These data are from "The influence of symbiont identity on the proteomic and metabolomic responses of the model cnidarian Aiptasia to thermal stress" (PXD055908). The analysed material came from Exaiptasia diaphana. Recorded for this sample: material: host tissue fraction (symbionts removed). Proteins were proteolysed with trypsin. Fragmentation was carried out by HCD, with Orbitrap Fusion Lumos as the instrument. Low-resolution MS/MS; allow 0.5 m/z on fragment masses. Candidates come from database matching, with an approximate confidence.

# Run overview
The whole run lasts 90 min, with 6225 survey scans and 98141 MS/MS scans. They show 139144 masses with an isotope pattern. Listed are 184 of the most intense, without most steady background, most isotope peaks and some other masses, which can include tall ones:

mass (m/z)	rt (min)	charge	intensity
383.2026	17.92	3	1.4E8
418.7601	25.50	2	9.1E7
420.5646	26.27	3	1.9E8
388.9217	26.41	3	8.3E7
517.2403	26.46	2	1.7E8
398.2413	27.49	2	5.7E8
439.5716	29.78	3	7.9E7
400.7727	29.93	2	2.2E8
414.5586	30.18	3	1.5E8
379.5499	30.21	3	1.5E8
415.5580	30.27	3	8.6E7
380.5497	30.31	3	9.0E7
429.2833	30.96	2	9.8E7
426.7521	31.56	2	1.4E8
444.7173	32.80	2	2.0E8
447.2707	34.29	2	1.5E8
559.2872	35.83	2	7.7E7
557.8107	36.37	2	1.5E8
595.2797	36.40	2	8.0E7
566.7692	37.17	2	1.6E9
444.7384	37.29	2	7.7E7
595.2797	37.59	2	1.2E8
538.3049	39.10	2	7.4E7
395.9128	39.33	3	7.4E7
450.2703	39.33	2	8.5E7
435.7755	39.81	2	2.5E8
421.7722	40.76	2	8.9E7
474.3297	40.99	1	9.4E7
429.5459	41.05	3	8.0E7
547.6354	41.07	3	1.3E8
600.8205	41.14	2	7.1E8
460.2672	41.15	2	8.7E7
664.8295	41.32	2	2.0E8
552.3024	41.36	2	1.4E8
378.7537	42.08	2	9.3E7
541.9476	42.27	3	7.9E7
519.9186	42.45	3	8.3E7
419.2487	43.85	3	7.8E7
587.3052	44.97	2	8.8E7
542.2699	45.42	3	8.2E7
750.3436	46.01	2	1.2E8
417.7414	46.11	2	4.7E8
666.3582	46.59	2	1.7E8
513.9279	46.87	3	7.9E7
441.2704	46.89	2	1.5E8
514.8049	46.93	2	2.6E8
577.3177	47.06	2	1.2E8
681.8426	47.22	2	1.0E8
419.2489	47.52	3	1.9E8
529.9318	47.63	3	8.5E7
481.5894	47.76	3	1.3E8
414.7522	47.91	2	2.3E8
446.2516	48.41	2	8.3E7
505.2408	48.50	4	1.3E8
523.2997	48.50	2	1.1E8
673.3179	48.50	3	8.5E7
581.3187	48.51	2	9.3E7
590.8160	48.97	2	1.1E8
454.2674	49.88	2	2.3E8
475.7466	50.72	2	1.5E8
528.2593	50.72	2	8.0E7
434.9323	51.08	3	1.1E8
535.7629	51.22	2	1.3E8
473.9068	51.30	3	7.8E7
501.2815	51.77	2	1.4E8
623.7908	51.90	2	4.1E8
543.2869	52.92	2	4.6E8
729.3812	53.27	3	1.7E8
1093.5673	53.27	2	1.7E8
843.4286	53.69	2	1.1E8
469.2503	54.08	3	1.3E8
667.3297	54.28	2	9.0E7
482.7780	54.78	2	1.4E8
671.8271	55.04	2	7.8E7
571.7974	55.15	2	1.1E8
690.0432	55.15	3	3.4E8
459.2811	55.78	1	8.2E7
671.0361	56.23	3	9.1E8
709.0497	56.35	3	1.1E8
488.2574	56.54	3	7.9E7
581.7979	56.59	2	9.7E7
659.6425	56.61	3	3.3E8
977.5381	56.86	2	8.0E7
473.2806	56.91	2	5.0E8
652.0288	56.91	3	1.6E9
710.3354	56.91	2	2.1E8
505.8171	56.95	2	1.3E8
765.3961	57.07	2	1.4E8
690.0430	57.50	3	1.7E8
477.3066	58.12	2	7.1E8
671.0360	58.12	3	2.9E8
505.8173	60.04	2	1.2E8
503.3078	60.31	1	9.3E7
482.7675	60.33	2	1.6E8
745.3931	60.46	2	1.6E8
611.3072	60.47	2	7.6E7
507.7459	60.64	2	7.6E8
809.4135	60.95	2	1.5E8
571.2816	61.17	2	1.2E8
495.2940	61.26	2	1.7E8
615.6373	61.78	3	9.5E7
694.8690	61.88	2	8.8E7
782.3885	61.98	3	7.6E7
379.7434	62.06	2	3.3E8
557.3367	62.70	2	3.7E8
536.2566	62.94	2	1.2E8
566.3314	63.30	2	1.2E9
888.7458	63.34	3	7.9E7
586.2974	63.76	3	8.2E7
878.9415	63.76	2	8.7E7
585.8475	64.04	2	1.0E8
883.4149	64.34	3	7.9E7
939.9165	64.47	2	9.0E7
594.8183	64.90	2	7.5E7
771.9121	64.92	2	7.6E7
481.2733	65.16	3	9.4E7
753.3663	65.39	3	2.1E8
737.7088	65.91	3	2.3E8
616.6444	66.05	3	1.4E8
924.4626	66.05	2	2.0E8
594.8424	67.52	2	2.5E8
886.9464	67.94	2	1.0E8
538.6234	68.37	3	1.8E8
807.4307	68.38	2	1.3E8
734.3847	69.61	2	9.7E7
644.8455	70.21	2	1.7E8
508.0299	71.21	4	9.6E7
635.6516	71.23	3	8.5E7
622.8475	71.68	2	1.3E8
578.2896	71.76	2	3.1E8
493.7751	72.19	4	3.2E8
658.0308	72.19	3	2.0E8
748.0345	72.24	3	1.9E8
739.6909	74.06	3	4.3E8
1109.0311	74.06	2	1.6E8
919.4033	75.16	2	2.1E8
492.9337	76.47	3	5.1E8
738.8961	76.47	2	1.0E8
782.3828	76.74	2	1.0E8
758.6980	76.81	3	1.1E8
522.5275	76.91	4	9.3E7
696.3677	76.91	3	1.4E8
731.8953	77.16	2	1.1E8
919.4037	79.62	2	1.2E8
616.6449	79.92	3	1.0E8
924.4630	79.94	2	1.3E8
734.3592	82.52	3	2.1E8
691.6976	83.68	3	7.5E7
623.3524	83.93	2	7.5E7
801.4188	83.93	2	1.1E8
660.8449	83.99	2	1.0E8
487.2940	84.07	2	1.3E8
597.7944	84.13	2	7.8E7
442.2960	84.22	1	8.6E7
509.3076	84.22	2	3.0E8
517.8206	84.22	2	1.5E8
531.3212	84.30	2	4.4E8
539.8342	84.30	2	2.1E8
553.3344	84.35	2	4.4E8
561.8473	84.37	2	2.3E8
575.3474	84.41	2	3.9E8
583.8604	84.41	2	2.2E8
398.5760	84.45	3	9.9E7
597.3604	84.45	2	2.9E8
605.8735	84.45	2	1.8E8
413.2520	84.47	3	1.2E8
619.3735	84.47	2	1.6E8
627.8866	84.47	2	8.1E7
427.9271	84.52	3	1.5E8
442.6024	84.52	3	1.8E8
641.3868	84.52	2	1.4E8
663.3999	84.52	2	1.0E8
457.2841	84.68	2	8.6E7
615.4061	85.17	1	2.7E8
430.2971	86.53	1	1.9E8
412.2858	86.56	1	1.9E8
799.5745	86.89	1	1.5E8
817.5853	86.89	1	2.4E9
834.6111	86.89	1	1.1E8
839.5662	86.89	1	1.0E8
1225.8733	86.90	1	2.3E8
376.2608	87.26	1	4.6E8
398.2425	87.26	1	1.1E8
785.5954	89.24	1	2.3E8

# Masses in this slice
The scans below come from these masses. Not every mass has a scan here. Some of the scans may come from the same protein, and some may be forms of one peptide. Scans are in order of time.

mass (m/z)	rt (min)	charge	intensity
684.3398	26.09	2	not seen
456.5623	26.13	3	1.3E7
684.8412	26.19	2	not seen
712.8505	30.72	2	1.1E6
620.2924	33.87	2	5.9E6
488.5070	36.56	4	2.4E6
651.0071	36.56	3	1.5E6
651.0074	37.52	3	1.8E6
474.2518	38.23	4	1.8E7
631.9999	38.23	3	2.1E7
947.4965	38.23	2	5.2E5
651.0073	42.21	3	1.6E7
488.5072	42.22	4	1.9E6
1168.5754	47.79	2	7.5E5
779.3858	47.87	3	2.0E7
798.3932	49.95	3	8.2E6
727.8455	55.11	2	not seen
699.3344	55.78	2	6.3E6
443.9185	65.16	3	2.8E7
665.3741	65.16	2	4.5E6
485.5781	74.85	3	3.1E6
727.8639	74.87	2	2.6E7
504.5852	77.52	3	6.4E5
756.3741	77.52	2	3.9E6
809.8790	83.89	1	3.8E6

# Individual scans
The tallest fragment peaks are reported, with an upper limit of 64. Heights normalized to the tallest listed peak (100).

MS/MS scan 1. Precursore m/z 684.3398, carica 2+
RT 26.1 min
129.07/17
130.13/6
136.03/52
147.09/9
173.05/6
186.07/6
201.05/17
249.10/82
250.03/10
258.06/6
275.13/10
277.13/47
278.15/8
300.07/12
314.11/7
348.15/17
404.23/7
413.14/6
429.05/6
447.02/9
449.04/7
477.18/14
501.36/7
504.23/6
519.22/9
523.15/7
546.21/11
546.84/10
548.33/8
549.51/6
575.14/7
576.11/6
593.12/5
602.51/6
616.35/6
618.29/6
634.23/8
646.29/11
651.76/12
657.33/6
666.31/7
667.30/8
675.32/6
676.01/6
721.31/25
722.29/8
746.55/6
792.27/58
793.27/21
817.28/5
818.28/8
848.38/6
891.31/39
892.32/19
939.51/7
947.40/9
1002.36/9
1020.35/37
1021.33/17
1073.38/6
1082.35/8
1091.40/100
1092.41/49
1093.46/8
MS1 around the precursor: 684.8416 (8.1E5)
Peak assignments: 147.09: y1 +K, 275.13: y2 +K, 404.23: y3 +E, 519.22: y4 +D, 634.23: y5 +D, 721.31: y6 +S, 792.27: y7 +A, 891.31: y8 +V, 1020.35: y9 +E, 1091.40: y10 +A, 546.21: y10++, 277.13: b2 +YL, 348.15: b3 +A, 477.18: b4 +E, 129.07: y1-H2O, 258.06: y2-NH3, 1002.36: y9-H2O, 1073.38: y10-H2O, 249.10: a2, 548.33: a5, 675.32: precursor-H2O++, 722.29: y6 iso1, 793.27: y7 iso1, 892.32: y8 iso1, 1021.33: y9 iso1, 1092.41: y10 iso1
Rank 1: YLAEVASDDEKK [99%]
From: 14-3-3 domain-containing protein (A0A913XGI1)

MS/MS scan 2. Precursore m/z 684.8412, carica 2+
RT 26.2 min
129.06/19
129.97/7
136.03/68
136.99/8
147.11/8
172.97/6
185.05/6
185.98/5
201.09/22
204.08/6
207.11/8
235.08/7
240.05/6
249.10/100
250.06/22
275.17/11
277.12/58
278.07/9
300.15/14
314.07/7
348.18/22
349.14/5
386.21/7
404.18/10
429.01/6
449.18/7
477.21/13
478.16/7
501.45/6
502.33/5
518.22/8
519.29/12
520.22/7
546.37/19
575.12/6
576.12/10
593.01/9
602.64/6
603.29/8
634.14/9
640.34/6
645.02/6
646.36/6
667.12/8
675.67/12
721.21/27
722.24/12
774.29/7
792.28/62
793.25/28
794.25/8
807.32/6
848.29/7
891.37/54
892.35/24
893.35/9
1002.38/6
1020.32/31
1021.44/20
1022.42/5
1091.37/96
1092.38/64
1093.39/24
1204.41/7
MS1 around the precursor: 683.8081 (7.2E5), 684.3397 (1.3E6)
Peak assignments: 147.11: y1 +K, 275.17: y2 +K, 404.18: y3 +E, 519.29: y4 +D, 634.14: y5 +D, 721.21: y6 +S, 792.28: y7 +A, 891.37: y8 +V, 1020.32: y9 +E, 1091.37: y10 +A, 546.37: y10++, 277.12: b2 +YL, 348.18: b3 +A, 477.21: b4 +E, 576.12: b5 +V, 129.06: y1-H2O, 386.21: y3-H2O, 774.29: y7-H2O, 1002.38: y9-H2O, 249.10: a2, 449.18: a4, 722.24: y6 iso1, 793.25: y7 iso1, 892.35: y8 iso1, 1021.44: y9 iso1, 1092.38: y10 iso1
Rank 1: YLAEVASDDEKK at M+1 [99%]
From: 14-3-3 domain-containing protein (A0A913XGI1)

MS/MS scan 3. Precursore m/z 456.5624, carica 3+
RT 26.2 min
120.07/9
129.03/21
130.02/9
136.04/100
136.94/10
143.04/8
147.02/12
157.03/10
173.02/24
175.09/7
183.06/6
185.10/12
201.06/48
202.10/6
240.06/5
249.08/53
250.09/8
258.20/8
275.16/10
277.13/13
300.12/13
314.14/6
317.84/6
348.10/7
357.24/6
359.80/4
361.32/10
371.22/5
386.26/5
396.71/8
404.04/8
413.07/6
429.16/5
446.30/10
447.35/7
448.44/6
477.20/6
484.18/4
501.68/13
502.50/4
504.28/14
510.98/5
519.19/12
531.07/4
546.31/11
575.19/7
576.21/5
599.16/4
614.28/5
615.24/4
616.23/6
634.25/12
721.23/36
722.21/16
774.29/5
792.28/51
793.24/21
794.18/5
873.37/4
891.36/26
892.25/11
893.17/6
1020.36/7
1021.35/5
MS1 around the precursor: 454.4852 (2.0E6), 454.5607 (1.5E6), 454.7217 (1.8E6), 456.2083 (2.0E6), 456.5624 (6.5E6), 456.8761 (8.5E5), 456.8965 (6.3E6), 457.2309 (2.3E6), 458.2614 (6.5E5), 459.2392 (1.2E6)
The same neutral mass as scan 1, in a different charge state and at about the same time. Shared peaks include that scan's y3, y4, y5, y6, y7, y8, y9 and y10++.
Peak assignments: 147.02: y1 +K, 275.16: y2 +K, 404.04: y3 +E, 519.19: y4 +D, 634.25: y5 +D, 721.23: y6 +S, 361.32: y6++, 792.28: y7 +A, 396.71: y7++, 891.36: y8 +V, 446.30: y8++, 1020.36: y9 +E, 546.31: y10++ +A, 277.13: b2 +YL, 348.10: b3 +A, 477.20: b4 +E, 129.03: y1-H2O, 258.20: y2-NH3, 386.26: y3-H2O, 616.23: y5-H2O, 774.29: y7-H2O, 873.37: y8-H2O, 501.68: y9-H2O++, 249.08: a2, 136.04: immonium Y, 722.21: y6 iso1, 793.24: y7 iso1, 892.25: y8 iso1, 1021.35: y9 iso1
Rank 1: YLAEVASDDEKK [99%]
From: 14-3-3 domain-containing protein (A0A913XGI1)

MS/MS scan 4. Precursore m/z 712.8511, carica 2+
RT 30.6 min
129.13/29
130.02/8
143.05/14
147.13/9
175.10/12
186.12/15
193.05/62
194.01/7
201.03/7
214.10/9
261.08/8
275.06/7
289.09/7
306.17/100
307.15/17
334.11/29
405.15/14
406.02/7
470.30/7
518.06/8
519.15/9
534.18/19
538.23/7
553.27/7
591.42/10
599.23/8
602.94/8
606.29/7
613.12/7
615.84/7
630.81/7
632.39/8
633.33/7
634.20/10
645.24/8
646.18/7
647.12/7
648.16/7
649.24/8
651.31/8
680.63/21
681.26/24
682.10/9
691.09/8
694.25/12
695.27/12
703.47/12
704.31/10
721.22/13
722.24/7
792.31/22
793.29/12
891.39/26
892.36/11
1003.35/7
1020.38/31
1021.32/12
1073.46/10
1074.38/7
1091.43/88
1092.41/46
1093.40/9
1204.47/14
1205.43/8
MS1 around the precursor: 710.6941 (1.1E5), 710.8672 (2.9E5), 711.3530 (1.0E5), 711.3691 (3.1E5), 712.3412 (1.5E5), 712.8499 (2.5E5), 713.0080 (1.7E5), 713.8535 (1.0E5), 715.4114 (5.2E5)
Against scan 3, the neutral mass is about 57.02 Da heavier. The peaks in common include that scan's y1, y2, y4, y5, y6, y7, y8 and y9. Moved by the same mass: that scan's b2 to 334.11, b3 to 405.15, b4 to 534.18.
Peak assignments: 147.13: y1 +K, 275.06: y2 +K, 519.15: y4 +DE, 634.20: y5 +D, 721.22: y6 +S, 792.31: y7 +A, 891.39: y8 +V, 1020.38: y9 +E, 1091.43: y10 +A, 1204.47: y11 +L, 602.94: y11++, 334.11: b2 +[+57.0215]-YL, 405.15: b3 +A, 534.18: b4 +E, 1073.46: y10-H2O, 193.05: a1, 306.17: a2, 722.24: y6 iso1, 793.29: y7 iso1, 892.36: y8 iso1, 1092.41: y10 iso1, 1205.43: y11 iso1
Rank 1: [+57.0215]-YLAEVASDDEKK [80%]; or another sequence or form [20%]
From: 14-3-3 domain-containing protein (A0A913XGI1), if the peptide is right

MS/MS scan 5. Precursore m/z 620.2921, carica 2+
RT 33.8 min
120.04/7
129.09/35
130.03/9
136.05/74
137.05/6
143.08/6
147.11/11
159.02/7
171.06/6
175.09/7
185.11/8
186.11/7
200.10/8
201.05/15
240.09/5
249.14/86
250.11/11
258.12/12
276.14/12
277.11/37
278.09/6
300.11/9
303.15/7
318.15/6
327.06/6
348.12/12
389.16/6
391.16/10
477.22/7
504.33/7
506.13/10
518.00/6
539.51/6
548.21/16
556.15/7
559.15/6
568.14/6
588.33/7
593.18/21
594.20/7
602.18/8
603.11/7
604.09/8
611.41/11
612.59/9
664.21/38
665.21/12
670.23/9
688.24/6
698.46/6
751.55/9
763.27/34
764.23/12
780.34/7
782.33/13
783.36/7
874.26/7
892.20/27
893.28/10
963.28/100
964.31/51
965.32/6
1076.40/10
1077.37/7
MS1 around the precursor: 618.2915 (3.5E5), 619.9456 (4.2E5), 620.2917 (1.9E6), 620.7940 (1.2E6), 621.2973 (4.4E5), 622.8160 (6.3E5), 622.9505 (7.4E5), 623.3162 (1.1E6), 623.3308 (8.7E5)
Relative to scan 1, the neutral mass is about 128.10 Da lighter. The peaks in common include that scan's b2, b3, b4 and y1. Shifted by that mass: that scan's y3 to 276.14 (y2 here), y4 to 391.16 (y3 here), y5 to 506.13 (y4 here), y6 to 593.18 (y5 here), y7 to 664.21 (y6 here).
Peak assignments: 147.11: y1 +K, 276.14: y2 +E, 391.16: y3 +D, 506.13: y4 +D, 593.18: y5 +S, 664.21: y6 +A, 763.27: y7 +V, 892.20: y8 +E, 963.28: y9 +A, 1076.40: y10 +L, 277.11: b2 +YL, 348.12: b3 +A, 477.22: b4 +E, 129.09: y1-H2O, 258.12: y2-H2O, 874.26: y8-H2O, 249.14: a2, 548.21: a5, 611.41: precursor-H2O++, 594.20: y5 iso1, 665.21: y6 iso1, 764.23: y7 iso1, 893.28: y8 iso1, 1077.37: y10 iso1
Rank 1: YLAEVASDDEK [99%]
From: 14-3-3 domain-containing protein (A0A913XGI1)

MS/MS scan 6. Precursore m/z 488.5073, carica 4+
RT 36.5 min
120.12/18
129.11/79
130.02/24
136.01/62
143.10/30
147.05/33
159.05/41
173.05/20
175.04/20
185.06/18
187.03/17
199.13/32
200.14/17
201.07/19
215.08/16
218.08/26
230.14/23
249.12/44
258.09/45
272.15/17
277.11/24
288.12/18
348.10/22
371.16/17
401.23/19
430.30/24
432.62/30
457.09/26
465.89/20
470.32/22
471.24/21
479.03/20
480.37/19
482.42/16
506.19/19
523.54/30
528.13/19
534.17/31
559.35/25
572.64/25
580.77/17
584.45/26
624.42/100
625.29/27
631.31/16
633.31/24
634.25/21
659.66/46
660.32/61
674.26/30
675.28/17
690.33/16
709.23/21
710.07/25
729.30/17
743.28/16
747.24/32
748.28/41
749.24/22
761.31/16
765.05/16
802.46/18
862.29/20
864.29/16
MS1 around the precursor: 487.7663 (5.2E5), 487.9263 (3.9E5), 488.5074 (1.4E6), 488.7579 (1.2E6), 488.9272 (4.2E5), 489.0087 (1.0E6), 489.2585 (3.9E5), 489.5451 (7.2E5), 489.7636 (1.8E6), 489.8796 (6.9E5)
Relative to scan 3, the neutral mass is about 583.33 Da heavier. Shared peaks include that scan's b2, b3 and y1.
Peak assignments: 147.05: y1 +K, 218.08: y2 +A, 430.30: y4 +VI, 465.89: y8++, 523.54: y9++ +D, 580.77: y10++ +D, 624.42: y11++ +S, 660.32: y12++ +A, 709.23: y13++ +V, 277.11: b2 +YL, 348.10: b3 +A, 534.17: b4 +E[+57.0215], 633.31: b5 +V, 761.31: b13++, 129.11: y1-H2O, 201.07: y2-NH3, 249.12: a2, 136.01: immonium Y
Rank 1: YLAE[+57.0215]VASDDEKKDVIAK [80%]; or [+57.0215]-YLAEVASDDEKKDVIAK [5%]
Localization is not certain.
From: 14-3-3 domain-containing protein (A0A913XGI1)

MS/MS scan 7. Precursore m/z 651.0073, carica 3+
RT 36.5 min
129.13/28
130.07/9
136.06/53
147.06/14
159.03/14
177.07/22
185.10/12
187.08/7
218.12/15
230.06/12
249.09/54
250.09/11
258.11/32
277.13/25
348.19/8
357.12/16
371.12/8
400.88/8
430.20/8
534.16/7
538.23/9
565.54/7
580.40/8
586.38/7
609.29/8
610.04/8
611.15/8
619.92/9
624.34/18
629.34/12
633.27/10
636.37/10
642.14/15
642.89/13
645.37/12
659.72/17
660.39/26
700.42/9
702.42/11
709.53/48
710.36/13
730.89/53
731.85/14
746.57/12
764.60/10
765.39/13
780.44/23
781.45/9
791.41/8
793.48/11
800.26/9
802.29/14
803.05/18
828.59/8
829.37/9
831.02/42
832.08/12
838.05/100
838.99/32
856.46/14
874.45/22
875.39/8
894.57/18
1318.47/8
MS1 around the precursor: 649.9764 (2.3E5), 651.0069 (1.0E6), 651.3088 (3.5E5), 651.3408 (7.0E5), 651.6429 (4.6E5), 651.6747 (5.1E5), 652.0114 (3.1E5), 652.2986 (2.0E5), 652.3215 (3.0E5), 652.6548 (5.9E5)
Against scan 3, the neutral mass is about 583.33 Da heavier. The peaks in common include scan 3's b2, b3 and y1. Shifted by that mass, divided by the ion's charge: scan 3's y10++ to 838.05 (y15++ here).
Peak assignments: 147.06: y1 +K, 218.12: y2 +A, 430.20: y4 +VI, 624.34: y11++, 1318.47: y12 +A, 659.72: y12++, 709.53: y13++ +V, 838.05: y15++ +AE[+57.0215], 277.13: b2 +YL, 348.19: b3 +A, 534.16: b4 +E[+57.0215], 633.27: b5 +V, 791.41: b7 +AS, 129.13: y1-H2O, 700.42: y13-H2O++, 793.48: y14-H2O++, 249.09: a2, 645.37: precursor-H2O+++, 136.06: immonium Y
Rank 1: YLAE[+57.0215]VASDDEKKDVIAK [90%]
From: 14-3-3 domain-containing protein (A0A913XGI1)

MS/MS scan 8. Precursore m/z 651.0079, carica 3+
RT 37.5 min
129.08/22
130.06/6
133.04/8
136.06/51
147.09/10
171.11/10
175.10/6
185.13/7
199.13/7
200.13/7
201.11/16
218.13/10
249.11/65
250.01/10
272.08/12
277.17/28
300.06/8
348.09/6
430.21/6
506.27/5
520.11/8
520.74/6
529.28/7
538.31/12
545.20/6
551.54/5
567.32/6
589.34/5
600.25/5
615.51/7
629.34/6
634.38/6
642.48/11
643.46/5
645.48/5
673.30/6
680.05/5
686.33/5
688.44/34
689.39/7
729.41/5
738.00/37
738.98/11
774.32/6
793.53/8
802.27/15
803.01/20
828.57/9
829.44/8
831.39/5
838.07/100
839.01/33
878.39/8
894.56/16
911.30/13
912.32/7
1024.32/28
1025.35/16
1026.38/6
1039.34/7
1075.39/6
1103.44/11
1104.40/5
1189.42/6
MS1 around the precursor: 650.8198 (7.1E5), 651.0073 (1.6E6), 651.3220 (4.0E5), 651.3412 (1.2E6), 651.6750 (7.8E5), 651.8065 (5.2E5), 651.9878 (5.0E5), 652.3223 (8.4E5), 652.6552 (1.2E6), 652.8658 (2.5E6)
Peak assignments: 147.09: y1 +K, 218.13: y2 +A, 430.21: y4 +VI, 545.20: y5 +D, 673.30: y6 +K, 688.44: y12++, 738.00: y13++ +V, 838.07: y15++ +AE, 277.17: b2 +YL, 348.09: b3 +A, 129.08: y1-H2O, 201.11: y2-NH3, 793.53: y14-H2O++, 629.34: b6-H2O, 831.39: b8-H2O, 249.11: a2, 136.06: immonium Y
Rank 1: YLAEVASDD[+57.0215]EKKDVIAK [30%]; or YLAEVASDDE[+57.0215]KKDVIAK [25%]; or YLAEVASDDEK[+57.0215]KDVIAK [5%]; or YLAEVASD[+57.0215]DEKKDVIAK [5%]; or another sequence or form [35%]
Localization is not certain.
From: 14-3-3 domain-containing protein (A0A913XGI1), if the peptide is right

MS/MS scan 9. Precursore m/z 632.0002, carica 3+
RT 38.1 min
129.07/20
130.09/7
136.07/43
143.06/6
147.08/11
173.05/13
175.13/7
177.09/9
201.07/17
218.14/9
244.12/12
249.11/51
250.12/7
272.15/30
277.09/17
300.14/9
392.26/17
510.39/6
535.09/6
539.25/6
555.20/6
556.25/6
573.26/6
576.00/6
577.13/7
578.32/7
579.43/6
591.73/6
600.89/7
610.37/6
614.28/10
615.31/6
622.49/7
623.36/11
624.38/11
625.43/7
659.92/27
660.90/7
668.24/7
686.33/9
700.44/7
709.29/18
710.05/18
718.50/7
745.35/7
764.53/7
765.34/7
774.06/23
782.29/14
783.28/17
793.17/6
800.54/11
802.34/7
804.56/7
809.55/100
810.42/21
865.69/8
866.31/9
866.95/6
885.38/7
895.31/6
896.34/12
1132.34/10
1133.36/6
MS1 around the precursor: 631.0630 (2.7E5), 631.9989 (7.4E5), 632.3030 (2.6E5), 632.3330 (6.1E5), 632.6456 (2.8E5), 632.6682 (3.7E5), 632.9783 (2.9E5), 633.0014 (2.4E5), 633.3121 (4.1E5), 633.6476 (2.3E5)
Against scan 7, this peptide measures about 57.02 Da lighter. Shared peaks include that scan's b2, y1, y2, y11++, y12++ and y13++. Moved by the same mass, divided by the ion's charge: scan 7's y15++ to 809.55.
Peak assignments: 147.08: y1 +K, 218.14: y2 +A, 624.38: y11++, 659.92: y12++ +A, 709.29: y13++ +V, 774.06: y14++ +E, 809.55: y15++ +A, 866.31: y16++ +L, 277.09: b2 +YL, 782.29: b14++, 129.07: y1-H2O, 201.07: y2-NH3, 800.54: y15-H2O++, 249.11: a2, 136.07: immonium Y
Rank 1: YLAEVASDDEKKDVIAK [99%]
From: 14-3-3 domain-containing protein (A0A913XGI1)

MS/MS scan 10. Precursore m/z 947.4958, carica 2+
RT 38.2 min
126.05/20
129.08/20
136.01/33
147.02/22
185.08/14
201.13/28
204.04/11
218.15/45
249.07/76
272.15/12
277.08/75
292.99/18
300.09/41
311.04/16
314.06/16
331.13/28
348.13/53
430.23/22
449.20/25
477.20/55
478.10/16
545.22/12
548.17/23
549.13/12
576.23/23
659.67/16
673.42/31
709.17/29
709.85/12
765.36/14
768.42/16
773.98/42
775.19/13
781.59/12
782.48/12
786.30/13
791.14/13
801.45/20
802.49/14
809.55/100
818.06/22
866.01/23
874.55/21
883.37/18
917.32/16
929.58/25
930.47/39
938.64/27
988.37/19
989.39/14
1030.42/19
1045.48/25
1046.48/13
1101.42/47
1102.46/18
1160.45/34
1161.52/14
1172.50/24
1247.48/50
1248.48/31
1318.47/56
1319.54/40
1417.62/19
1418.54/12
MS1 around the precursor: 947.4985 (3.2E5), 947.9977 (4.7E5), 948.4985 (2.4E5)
Same neutral mass as scan 9, at another charge and at about the same time. Shared peaks include scan 9's b2, b14++, y1, y2, y12++, y14++, y15++ and y16++.
Peak assignments: 147.02: y1 +K, 218.15: y2 +A, 331.13: y3 +I, 430.23: y4 +V, 545.22: y5 +D, 673.42: y6 +K, 801.45: y7 +K, 930.47: y8 +E, 1045.48: y9 +D, 1160.45: y10 +D, 1247.48: y11 +S, 1318.47: y12 +A, 659.67: y12++, 1417.62: y13 +V, 773.98: y14++ +E, 809.55: y15++ +A, 866.01: y16++ +L, 277.08: b2 +YL, 348.13: b3 +A, 477.20: b4 +E, 576.23: b5 +V, 782.48: b14++, 874.55: b16++ +IA, 129.08: y1-H2O, 201.13: y2-NH3, 314.06: y3-NH3, 249.07: a2, 449.20: a4, 548.17: a5, 938.64: precursor-H2O++, 478.10: b4 iso1, 802.49: y7 iso1, 1046.48: y9 iso1, 1161.52: y10 iso1, 1248.48: y11 iso1, 1319.54: y12 iso1, 1418.54: y13 iso1
Rank 1: YLAEVASDDEKKDVIAK [99%]
From: 14-3-3 domain-containing protein (A0A913XGI1)

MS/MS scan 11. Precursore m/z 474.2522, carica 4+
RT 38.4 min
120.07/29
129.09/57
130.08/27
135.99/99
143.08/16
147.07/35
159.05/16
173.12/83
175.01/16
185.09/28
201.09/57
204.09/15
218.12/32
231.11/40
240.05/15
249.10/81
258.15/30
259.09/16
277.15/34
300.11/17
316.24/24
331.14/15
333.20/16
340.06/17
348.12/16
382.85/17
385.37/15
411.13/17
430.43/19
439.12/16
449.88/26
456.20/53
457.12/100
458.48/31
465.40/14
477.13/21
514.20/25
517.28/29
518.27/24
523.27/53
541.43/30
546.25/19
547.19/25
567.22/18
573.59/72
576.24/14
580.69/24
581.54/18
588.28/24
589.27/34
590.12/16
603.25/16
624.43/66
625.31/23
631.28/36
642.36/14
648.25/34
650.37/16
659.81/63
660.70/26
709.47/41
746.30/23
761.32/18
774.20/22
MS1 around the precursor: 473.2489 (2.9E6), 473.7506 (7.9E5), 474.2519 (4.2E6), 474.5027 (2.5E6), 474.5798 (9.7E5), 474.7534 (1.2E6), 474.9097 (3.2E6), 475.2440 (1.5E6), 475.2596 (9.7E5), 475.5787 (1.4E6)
Same neutral mass as scan 9, in a different charge state and at about the same time. Recurring here: scan 9's b2, y1, y2, y11++, y12++ and y13++.
Peak assignments: 147.07: y1 +K, 218.12: y2 +A, 331.14: y3 +I, 430.43: y4 +V, 523.27: y9++, 624.43: y11++ +SD, 659.81: y12++ +A, 709.47: y13++ +V, 277.15: b2 +YL, 348.12: b3 +A, 477.13: b4 +E, 576.24: b5 +V, 547.19: b10++, 129.09: y1-H2O, 249.10: a2, 135.99: immonium Y
Rank 1: YLAEVASDDEKKDVIAK [99%]
From: 14-3-3 domain-containing protein (A0A913XGI1)

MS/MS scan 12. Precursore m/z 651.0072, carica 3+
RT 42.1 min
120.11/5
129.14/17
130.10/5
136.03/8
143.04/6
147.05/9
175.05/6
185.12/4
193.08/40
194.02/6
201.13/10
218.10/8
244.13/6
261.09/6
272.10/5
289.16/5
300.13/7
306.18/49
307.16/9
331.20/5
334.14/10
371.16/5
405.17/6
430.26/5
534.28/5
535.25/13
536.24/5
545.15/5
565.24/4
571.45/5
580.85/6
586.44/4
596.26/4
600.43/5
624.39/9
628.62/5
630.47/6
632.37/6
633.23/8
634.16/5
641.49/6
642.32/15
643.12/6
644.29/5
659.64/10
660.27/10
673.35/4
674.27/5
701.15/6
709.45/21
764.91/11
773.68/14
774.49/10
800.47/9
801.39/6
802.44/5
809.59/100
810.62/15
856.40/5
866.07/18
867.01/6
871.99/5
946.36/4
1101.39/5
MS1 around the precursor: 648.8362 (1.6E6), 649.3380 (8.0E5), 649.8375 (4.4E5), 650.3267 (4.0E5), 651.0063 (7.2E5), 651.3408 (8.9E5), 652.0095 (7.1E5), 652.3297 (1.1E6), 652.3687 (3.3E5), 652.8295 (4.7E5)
The same precursor as scan 7, but 6 min later. A modification may sit on another residue here, which would move the fragments between the two sites. The peaks in common include that scan's b4, b5, y1, y2, y4, y11++ and y13++.
Peak assignments: 147.05: y1 +K, 218.10: y2 +A, 331.20: y3 +I, 430.26: y4 +V, 545.15: y5 +D, 673.35: y6 +K, 580.85: y10++, 624.39: y11++ +S, 660.27: y12++ +A, 709.45: y13++ +V, 773.68: y14++ +E, 809.59: y15++ +A, 866.07: y16++ +L, 334.14: b2 +[+57.0215]-YL, 405.17: b3 +A, 534.28: b4 +E, 633.23: b5 +V, 129.14: y1-H2O, 201.13: y2-NH3, 764.91: y14-H2O++, 800.47: y15-H2O++, 193.08: a1, 306.18: a2, 136.03: immonium Y
Rank 1: [+57.0215]-YLAEVASDDEKKDVIAK [85%]; or another sequence or form [15%]
From: 14-3-3 domain-containing protein (A0A913XGI1)

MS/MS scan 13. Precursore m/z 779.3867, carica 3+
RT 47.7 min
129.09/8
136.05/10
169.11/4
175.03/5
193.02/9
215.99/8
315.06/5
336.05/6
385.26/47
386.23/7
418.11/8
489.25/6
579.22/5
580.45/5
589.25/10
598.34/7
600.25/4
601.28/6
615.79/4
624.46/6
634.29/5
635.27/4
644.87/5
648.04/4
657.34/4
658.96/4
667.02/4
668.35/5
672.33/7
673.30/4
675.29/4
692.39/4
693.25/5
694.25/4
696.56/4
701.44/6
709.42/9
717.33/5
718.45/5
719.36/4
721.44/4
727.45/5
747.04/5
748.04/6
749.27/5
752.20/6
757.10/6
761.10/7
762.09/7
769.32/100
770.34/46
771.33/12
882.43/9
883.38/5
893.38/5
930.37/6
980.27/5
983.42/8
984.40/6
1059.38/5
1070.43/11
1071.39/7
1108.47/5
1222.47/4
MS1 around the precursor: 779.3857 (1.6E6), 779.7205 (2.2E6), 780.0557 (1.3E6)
Peak assignments: 175.03: y1 +R, 385.26: y3 +PI, 193.02: y3++, 601.28: y5 +TD, 672.33: y6 +A, 769.32: y7 +P, 882.43: y8 +L, 983.42: y9 +T, 1070.43: y10 +S, 215.99: b2 +SK, 579.22: b5 +EAY, 693.25: b6 +N, 893.38: b8 +EA, 980.27: b9 +S, 1108.47: b10 +Q, 598.34: b11++ +S, 675.29: b6-H2O, 589.25: b11-H2O++, 136.05: immonium Y, 386.23: y3 iso1, 770.34: y7 iso1, 883.38: y8 iso1, 1071.39: y10 iso1
Rank 1: SKEAYNEASQSASTLPATDPIR [99%]
From: 14-3-3 domain-containing protein (A0A913XGI1)

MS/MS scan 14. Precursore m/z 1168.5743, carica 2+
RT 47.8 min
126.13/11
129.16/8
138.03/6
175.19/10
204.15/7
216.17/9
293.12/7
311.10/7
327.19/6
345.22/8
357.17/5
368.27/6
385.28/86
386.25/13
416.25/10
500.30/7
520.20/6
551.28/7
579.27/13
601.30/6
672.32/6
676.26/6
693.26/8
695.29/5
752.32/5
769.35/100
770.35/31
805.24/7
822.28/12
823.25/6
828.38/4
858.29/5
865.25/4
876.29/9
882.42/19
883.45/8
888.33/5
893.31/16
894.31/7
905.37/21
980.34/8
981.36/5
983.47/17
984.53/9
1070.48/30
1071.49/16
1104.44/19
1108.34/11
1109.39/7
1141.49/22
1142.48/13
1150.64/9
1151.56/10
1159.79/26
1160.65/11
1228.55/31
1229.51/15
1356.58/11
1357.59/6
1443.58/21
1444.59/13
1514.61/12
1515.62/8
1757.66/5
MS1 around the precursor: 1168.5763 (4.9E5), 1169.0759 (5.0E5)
Same neutral mass as scan 13, in a different charge state and at about the same time. The peaks in common include that scan's y1, y3, y5, y6, y7, y8, y9 and y10.
Peak assignments: 175.19: y1 +R, 385.28: y3 +PI, 500.30: y4 +D, 601.30: y5 +T, 672.32: y6 +A, 769.35: y7 +P, 882.42: y8 +L, 983.47: y9 +T, 1070.48: y10 +S, 1141.49: y11 +A, 1228.55: y12 +S, 1356.58: y13 +Q, 1443.58: y14 +S, 1514.61: y15 +A, 1757.66: y17 +NE, 216.17: b2 +SK, 345.22: b3 +E, 416.25: b4 +A, 579.27: b5 +Y, 693.26: b6 +N, 822.28: b7 +E, 893.31: b8 +A, 980.34: b9 +S, 1108.34: b10 +Q, 368.27: y3-NH3, 752.32: y7-NH3, 327.19: b3-H2O, 676.26: b6-NH3, 805.24: b7-NH3, 876.29: b8-NH3, 551.28: a5, 1159.79: precursor-H2O++, 386.25: y3 iso1, 770.35: y7 iso1, 823.25: b7 iso1, 883.45: y8 iso1, 894.31: b8 iso1, 981.36: b9 iso1, 984.53: y9 iso1, 1071.49: y10 iso1, 1109.39: b10 iso1, 1142.48: y11 iso1, 1229.51: y12 iso1, 1357.59: y13 iso1, 1444.59: y14 iso1, 1515.62: y15 iso1
Rank 1: SKEAYNEASQSASTLPATDPIR [99%]
From: 14-3-3 domain-containing protein (A0A913XGI1)

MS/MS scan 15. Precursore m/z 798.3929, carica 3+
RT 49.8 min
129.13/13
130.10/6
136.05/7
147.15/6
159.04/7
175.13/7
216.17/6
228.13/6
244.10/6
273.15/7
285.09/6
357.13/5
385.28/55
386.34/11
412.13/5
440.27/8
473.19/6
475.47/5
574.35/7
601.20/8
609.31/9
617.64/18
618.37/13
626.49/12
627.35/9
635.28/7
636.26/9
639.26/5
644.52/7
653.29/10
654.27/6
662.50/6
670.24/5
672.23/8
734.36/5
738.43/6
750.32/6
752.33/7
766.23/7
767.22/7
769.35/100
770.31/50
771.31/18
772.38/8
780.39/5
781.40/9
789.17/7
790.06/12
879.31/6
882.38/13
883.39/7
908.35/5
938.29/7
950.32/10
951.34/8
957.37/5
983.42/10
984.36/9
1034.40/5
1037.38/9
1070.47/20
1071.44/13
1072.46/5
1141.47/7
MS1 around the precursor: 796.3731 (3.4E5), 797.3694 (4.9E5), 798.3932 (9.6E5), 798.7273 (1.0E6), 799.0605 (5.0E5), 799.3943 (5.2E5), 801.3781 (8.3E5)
Peak assignments: 175.13: y1 +R, 601.20: y5, 672.23: y6 +A, 769.35: y7 +P, 882.38: y8 +L, 983.42: y9 +T, 1070.47: y10 +S, 1141.47: y11 +A, 273.15: b2 +[+57.0215]-SK, 473.19: b4 +EA, 636.26: b5 +Y, 750.32: b6 +N, 440.27: b7++ +E, 950.32: b8 +A, 1037.38: b9 +S, 626.49: b11++ +QS, 752.33: y7-NH3, 617.64: b11-H2O++, 653.29: b12-H2O++, 385.28: y3 or y7++, 136.05: immonium Y, 770.31: y7 iso1, 883.39: y8 iso1, 951.34: b8 iso1, 1071.44: y10 iso1
Rank 1: [+57.0215]-SKEAYNEASQSASTLPATDPIR [50%]; or SKE[+57.0215]AYNEASQSASTLPATDPIR [20%]; or another sequence or form [30%]
Localization is not certain.
From: 14-3-3 domain-containing protein (A0A913XGI1), if the peptide is right

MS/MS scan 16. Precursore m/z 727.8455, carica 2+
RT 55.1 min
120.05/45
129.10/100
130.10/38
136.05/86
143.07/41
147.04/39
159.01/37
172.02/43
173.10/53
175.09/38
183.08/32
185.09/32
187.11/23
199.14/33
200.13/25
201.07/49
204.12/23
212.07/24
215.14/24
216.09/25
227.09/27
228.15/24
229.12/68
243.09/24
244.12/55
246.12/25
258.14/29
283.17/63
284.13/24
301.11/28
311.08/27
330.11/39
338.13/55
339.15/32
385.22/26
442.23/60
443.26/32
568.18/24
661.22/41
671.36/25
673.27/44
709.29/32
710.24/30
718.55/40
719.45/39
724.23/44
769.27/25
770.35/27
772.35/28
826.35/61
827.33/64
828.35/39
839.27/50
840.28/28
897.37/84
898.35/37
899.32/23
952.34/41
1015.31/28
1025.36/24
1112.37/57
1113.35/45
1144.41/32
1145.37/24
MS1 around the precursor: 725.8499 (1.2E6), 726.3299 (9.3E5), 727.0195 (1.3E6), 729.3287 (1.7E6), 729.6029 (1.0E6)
Peak assignments: 147.04: y1 +K, 244.12: y2 +P, 673.27: y6, 772.35: y7 +V, 1015.31: y9 +DQ, 1144.41: y10 +E, 311.08: b2 +YF, 839.27: b7, 129.10: y1-H2O, 227.09: y2-NH3, 283.17: a2, 718.55: precursor-H2O++, 120.05: immonium F, 840.28: b7 iso1, 1145.37: y10 iso1
Rank 1: YFEDQVGSD[+57.0215]LPK [70%]; or another sequence or form [30%]
From: phosphoenolpyruvate carboxykinase (GTP) (A0A913X244), if the peptide is right

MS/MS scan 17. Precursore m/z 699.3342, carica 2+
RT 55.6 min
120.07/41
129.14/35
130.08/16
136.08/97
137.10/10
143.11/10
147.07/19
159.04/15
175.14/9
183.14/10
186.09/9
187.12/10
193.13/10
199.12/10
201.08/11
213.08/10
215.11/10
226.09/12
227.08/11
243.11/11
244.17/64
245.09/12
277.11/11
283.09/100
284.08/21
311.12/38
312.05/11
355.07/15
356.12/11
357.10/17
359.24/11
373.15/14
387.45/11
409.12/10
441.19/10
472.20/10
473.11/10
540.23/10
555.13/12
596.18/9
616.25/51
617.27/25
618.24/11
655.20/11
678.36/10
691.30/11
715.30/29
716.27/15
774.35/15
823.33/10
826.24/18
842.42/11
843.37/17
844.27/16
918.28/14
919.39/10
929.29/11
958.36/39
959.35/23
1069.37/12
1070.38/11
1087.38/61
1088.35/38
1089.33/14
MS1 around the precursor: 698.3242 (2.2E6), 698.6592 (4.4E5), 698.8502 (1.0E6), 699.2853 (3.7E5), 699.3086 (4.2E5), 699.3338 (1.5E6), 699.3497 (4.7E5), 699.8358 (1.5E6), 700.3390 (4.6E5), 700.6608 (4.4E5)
Peak assignments: 147.07: y1 +K, 244.17: y2 +P, 357.10: y3 +L, 472.20: y4 +D, 616.25: y6 +GS, 715.30: y7 +V, 843.37: y8 +Q, 958.36: y9 +D, 1087.38: y10 +E, 311.12: b2 +YF, 555.13: b4 +ED, 129.14: y1-H2O, 226.09: y2-H2O, 283.09: a2, 655.20: a5, 120.07: immonium F, 617.27: y6 iso1, 716.27: y7 iso1, 959.35: y9 iso1, 1088.35: y10 iso1
Rank 1: YFEDQVGSDLPK [99%]
From: phosphoenolpyruvate carboxykinase (GTP) (A0A913X244)

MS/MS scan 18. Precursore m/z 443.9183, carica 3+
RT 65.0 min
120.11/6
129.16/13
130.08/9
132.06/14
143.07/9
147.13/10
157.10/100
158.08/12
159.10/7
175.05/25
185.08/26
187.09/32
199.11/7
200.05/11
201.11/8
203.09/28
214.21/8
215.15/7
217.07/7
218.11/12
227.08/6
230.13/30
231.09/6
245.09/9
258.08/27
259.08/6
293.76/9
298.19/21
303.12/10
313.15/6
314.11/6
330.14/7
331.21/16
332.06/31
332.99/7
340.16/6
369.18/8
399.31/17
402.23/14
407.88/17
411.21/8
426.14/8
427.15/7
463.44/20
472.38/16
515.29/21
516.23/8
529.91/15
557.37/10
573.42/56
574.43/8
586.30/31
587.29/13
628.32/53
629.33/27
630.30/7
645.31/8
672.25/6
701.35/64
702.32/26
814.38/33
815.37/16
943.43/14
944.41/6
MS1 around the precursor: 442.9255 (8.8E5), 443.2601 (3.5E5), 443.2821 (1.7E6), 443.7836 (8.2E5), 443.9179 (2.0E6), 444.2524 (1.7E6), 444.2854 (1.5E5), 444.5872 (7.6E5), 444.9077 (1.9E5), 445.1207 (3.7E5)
Peak assignments: 175.05: y1 +R, 303.12: y2 +K, 402.23: y3 +V, 515.29: y4 +L, 258.08: y4++, 586.30: y5 +A, 293.76: y5++, 701.35: y6 +D, 814.38: y7 +L, 407.88: y7++, 943.43: y8 +E, 472.38: y8++, 529.91: y9++ +D, 573.42: y10++ +S, 185.08: b2 +AI, 369.18: b4-H2O, 157.10: a2, 587.29: y5 iso1, 702.32: y6 iso1, 944.41: y8 iso1
Rank 1: AISDELDALVKR [99%]
From: phosphoenolpyruvate carboxykinase (GTP) (A0A913X244)

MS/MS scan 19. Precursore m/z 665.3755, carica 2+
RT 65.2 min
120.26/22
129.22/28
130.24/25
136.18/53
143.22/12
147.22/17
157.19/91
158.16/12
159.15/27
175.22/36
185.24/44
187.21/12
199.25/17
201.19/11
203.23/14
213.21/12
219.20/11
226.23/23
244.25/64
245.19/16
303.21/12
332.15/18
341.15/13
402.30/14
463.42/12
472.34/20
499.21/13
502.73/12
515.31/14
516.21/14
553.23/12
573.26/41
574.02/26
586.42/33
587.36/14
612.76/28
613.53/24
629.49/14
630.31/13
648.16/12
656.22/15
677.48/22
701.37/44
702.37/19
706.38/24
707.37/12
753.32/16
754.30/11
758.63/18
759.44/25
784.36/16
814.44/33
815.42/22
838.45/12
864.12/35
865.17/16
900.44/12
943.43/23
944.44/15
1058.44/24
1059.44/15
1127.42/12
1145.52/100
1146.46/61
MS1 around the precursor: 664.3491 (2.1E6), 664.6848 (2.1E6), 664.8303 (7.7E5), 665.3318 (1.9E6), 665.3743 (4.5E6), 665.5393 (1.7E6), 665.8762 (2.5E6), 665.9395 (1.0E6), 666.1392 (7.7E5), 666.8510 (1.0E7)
Same neutral mass as scan 18, in a different charge state and at about the same time. Recurring here: scan 18's y3, y4, y5, y6, y7, y8, y8++ and y10++.
Peak assignments: 175.22: y1 +R, 303.21: y2 +K, 402.30: y3 +V, 515.31: y4 +L, 586.42: y5 +A, 701.37: y6 +D, 814.44: y7 +L, 943.43: y8 +E, 472.34: y8++, 1058.44: y9 +D, 1145.52: y10 +S, 573.26: y10++, 185.24: b2 +AI, 244.25: a3, 157.19: a2 or y1-H2O, 656.22: precursor-H2O++, 587.36: y5 iso1, 702.37: y6 iso1, 944.44: y8 iso1, 1059.44: y9 iso1, 1146.46: y10 iso1
Rank 1: AISDELDALVKR [99%]
From: phosphoenolpyruvate carboxykinase (GTP) (A0A913X244)

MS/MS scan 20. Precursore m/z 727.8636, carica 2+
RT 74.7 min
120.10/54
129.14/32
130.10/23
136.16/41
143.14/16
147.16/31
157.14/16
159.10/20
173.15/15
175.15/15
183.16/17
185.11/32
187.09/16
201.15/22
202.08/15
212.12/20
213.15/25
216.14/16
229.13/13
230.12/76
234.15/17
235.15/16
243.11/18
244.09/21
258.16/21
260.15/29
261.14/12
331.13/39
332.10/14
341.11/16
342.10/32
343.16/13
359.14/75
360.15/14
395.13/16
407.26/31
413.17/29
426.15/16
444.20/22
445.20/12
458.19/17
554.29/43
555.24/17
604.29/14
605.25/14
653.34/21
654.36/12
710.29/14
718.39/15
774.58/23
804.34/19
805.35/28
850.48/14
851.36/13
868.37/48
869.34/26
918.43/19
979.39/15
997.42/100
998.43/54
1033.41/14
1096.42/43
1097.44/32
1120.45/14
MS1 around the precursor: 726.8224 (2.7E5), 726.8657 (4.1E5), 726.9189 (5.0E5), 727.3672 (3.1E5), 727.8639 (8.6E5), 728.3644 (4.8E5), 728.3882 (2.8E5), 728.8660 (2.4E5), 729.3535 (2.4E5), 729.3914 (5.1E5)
Peak assignments: 147.16: y1 +K, 260.15: y2 +L, 407.26: y3 +F, 554.29: y4 +F, 653.34: y5 +V, 868.37: y7 +SQ, 997.42: y8 +E, 1096.42: y9 +V, 230.12: b2 +DN, 359.14: b3 +E, 458.19: b4 +V, 129.14: y1-H2O, 243.11: y2-NH3, 850.48: y7-H2O, 979.39: y8-H2O, 212.12: b2-H2O, 213.15: b2-NH3, 341.11: b3-H2O, 342.10: b3-NH3, 331.13: a3, 120.10: immonium F, 360.15: b3 iso1, 555.24: y4 iso1, 869.34: y7 iso1, 998.43: y8 iso1, 1097.44: y9 iso1
Rank 1: DNEVESQVFFLK [99%]
From: 14-3-3 domain-containing protein (A0A913XGI1)

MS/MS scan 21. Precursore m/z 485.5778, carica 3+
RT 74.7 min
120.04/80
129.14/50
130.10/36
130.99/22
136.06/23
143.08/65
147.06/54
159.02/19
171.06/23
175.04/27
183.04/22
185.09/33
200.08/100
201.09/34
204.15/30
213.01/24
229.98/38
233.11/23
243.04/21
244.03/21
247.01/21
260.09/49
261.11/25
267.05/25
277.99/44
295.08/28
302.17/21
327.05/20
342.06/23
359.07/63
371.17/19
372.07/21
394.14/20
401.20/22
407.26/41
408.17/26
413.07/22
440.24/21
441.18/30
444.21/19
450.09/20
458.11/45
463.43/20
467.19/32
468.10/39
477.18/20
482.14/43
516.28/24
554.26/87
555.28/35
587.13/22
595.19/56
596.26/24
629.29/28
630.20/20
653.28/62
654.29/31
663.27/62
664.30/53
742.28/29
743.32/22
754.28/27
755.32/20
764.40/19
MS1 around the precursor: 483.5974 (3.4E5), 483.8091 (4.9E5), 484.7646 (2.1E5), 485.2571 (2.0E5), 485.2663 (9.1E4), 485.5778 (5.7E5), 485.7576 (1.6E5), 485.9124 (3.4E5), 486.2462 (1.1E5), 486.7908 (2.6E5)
Same neutral mass as scan 20, at another charge and at about the same time. Recurring here: that scan's b2, b3, b4, y1, y2, y3, y4 and y5.
Peak assignments: 147.06: y1 +K, 260.09: y2 +L, 407.26: y3 +F, 554.26: y4 +F, 653.28: y5 +V, 229.98: b2 +DN, 359.07: b3 +E, 458.11: b4 +V, 587.13: b5 +E, 764.40: y6-NH3, 213.01: b2-NH3, 342.06: b3-NH3, 120.04: immonium F, 555.28: y4 iso1, 654.29: y5 iso1
Rank 1: DNEVESQVFFLK [99%]
From: 14-3-3 domain-containing protein (A0A913XGI1)

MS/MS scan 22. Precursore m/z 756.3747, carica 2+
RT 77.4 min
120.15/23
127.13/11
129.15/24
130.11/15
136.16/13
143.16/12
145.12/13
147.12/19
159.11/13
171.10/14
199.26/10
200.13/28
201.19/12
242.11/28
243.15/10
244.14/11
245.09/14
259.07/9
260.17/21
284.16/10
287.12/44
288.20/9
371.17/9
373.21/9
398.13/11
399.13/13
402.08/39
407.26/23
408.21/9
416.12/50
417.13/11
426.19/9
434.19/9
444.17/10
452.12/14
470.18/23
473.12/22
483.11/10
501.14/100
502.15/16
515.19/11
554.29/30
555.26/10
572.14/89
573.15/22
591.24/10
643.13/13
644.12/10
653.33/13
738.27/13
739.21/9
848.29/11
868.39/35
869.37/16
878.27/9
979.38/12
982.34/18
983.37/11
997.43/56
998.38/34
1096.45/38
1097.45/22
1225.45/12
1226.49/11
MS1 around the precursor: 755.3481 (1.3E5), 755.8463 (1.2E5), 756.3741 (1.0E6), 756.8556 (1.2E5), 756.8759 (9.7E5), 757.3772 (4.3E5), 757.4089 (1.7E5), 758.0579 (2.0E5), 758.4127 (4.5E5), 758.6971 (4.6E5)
Peak assignments: 147.12: y1 +K, 260.17: y2 +L, 407.26: y3 +F, 554.29: y4 +F, 653.33: y5 +V, 868.39: y7 +SQ, 997.43: y8 +E, 1096.45: y9 +V, 287.12: b2 +[+57.0215]-DN, 416.12: b3 +E, 515.19: b4 +V, 129.15: y1-H2O, 242.11: y2-H2O, 398.13: b3-H2O, 399.13: b3-NH3, 145.12: a1, 259.07: a2, 120.15: immonium F, 417.13: b3 iso1, 555.26: y4 iso1, 869.37: y7 iso1, 998.38: y8 iso1, 1097.45: y9 iso1
Rank 1: [+57.0215]-DNEVESQVFFLK [35%]; or D[+57.0215]NEVESQVFFLK [35%]; or another sequence or form [30%]
Localization is not certain.
From: 14-3-3 domain-containing protein (A0A913XGI1), if the peptide is right

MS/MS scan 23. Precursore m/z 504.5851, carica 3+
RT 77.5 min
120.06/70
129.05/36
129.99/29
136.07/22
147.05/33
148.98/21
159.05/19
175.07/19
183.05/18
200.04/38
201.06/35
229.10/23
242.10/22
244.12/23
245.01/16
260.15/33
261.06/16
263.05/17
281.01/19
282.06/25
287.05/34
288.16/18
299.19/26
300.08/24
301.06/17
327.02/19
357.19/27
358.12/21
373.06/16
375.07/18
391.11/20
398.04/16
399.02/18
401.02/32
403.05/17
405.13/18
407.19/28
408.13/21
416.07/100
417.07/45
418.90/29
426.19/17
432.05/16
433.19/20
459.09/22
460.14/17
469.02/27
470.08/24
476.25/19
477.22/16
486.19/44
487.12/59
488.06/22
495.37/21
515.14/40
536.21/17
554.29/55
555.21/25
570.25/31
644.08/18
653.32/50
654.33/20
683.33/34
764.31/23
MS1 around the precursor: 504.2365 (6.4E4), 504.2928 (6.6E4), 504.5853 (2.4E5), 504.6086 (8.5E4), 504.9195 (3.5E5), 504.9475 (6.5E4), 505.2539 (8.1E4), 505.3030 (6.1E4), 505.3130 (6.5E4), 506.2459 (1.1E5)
Compared with scan 20, this peptide measures about 57.02 Da heavier. Recurring here: scan 20's y1, y2, y3, y4 and y5. Moved by the same mass: that scan's b2 to 287.05, b3 to 416.07, b4 to 515.14.
Peak assignments: 147.05: y1 +K, 260.15: y2 +L, 407.19: y3 +F, 554.29: y4 +F, 653.32: y5 +V, 391.11: y6++ +Q, 287.05: b2 +[+57.0215]-DN, 416.07: b3 +E, 515.14: b4 +V, 683.33: b11++, 129.05: y1-H2O, 242.10: y2-H2O, 536.21: y4-H2O, 398.04: b3-H2O, 399.02: b3-NH3, 357.19: b6-H2O++, 120.06: immonium F, 555.21: y4 iso1, 654.33: y5 iso1
Rank 1: [+57.0215]-DNEVESQVFFLK [60%]; or D[+57.0215]NEVESQVFFLK [15%]; or another sequence or form [25%]
Localization is not certain.
From: 14-3-3 domain-containing protein (A0A913XGI1), if the peptide is right

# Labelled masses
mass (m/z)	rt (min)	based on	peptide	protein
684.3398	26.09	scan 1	YLAEVASDDEKK	14-3-3 domain-containing protein (A0A913XGI1)
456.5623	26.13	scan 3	YLAEVASDDEKK	14-3-3 domain-containing protein (A0A913XGI1)
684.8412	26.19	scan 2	YLAEVASDDEKK at M+1	14-3-3 domain-containing protein (A0A913XGI1)
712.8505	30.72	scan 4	[+57.0215]-YLAEVASDDEKK (uncertain)	14-3-3 domain-containing protein (A0A913XGI1), if the peptide is right
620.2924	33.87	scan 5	YLAEVASDDEK	14-3-3 domain-containing protein (A0A913XGI1)
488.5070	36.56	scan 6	YLAE[+57.0215]VASDDEKKDVIAK (site uncertain)	14-3-3 domain-containing protein (A0A913XGI1)
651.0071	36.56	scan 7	YLAE[+57.0215]VASDDEKKDVIAK	14-3-3 domain-containing protein (A0A913XGI1)
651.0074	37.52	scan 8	YLAEVASDD[+57.0215]EKKDVIAK (only a guess)	14-3-3 domain-containing protein (A0A913XGI1), if the peptide is right
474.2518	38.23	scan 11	YLAEVASDDEKKDVIAK	14-3-3 domain-containing protein (A0A913XGI1)
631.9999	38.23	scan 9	YLAEVASDDEKKDVIAK	14-3-3 domain-containing protein (A0A913XGI1)
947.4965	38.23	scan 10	YLAEVASDDEKKDVIAK	14-3-3 domain-containing protein (A0A913XGI1)
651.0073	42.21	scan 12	[+57.0215]-YLAEVASDDEKKDVIAK	14-3-3 domain-containing protein (A0A913XGI1)
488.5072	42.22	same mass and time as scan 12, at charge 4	[+57.0215]-YLAEVASDDEKKDVIAK	14-3-3 domain-containing protein (A0A913XGI1)
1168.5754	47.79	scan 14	SKEAYNEASQSASTLPATDPIR	14-3-3 domain-containing protein (A0A913XGI1)
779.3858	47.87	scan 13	SKEAYNEASQSASTLPATDPIR	14-3-3 domain-containing protein (A0A913XGI1)
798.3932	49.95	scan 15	[+57.0215]-SKEAYNEASQSASTLPATDPIR (only a guess)	14-3-3 domain-containing protein (A0A913XGI1), if the peptide is right
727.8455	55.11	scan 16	YFEDQVGSD[+57.0215]LPK (uncertain)	phosphoenolpyruvate carboxykinase (GTP) (A0A913X244), if the peptide is right
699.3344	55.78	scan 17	YFEDQVGSDLPK	phosphoenolpyruvate carboxykinase (GTP) (A0A913X244)
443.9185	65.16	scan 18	AISDELDALVKR	phosphoenolpyruvate carboxykinase (GTP) (A0A913X244)
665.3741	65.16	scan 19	AISDELDALVKR	phosphoenolpyruvate carboxykinase (GTP) (A0A913X244)
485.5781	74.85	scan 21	DNEVESQVFFLK	14-3-3 domain-containing protein (A0A913XGI1)
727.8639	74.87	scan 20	DNEVESQVFFLK	14-3-3 domain-containing protein (A0A913XGI1)
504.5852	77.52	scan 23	[+57.0215]-DNEVESQVFFLK (uncertain)	14-3-3 domain-containing protein (A0A913XGI1), if the peptide is right
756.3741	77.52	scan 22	[+57.0215]-DNEVESQVFFLK (only a guess)	14-3-3 domain-containing protein (A0A913XGI1), if the peptide is right
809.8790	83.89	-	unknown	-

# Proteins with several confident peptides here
- Scans 1, 2, 3, 5, 6, 7, 9, 10, 11, 12, 13, 14, 20 and 21: 5 peptides of 14-3-3 domain-containing protein (A0A913XGI1). These scans cover residues 113-124 and 132-170 of its 244 residues. Scans 4, 8, 15, 22 and 23 may belong here too.
- Scans 17, 18 and 19: 2 peptides of phosphoenolpyruvate carboxykinase (GTP) (A0A913X244). These scans cover residues 618-641 of its 644 residues. Scan 16 may belong here too.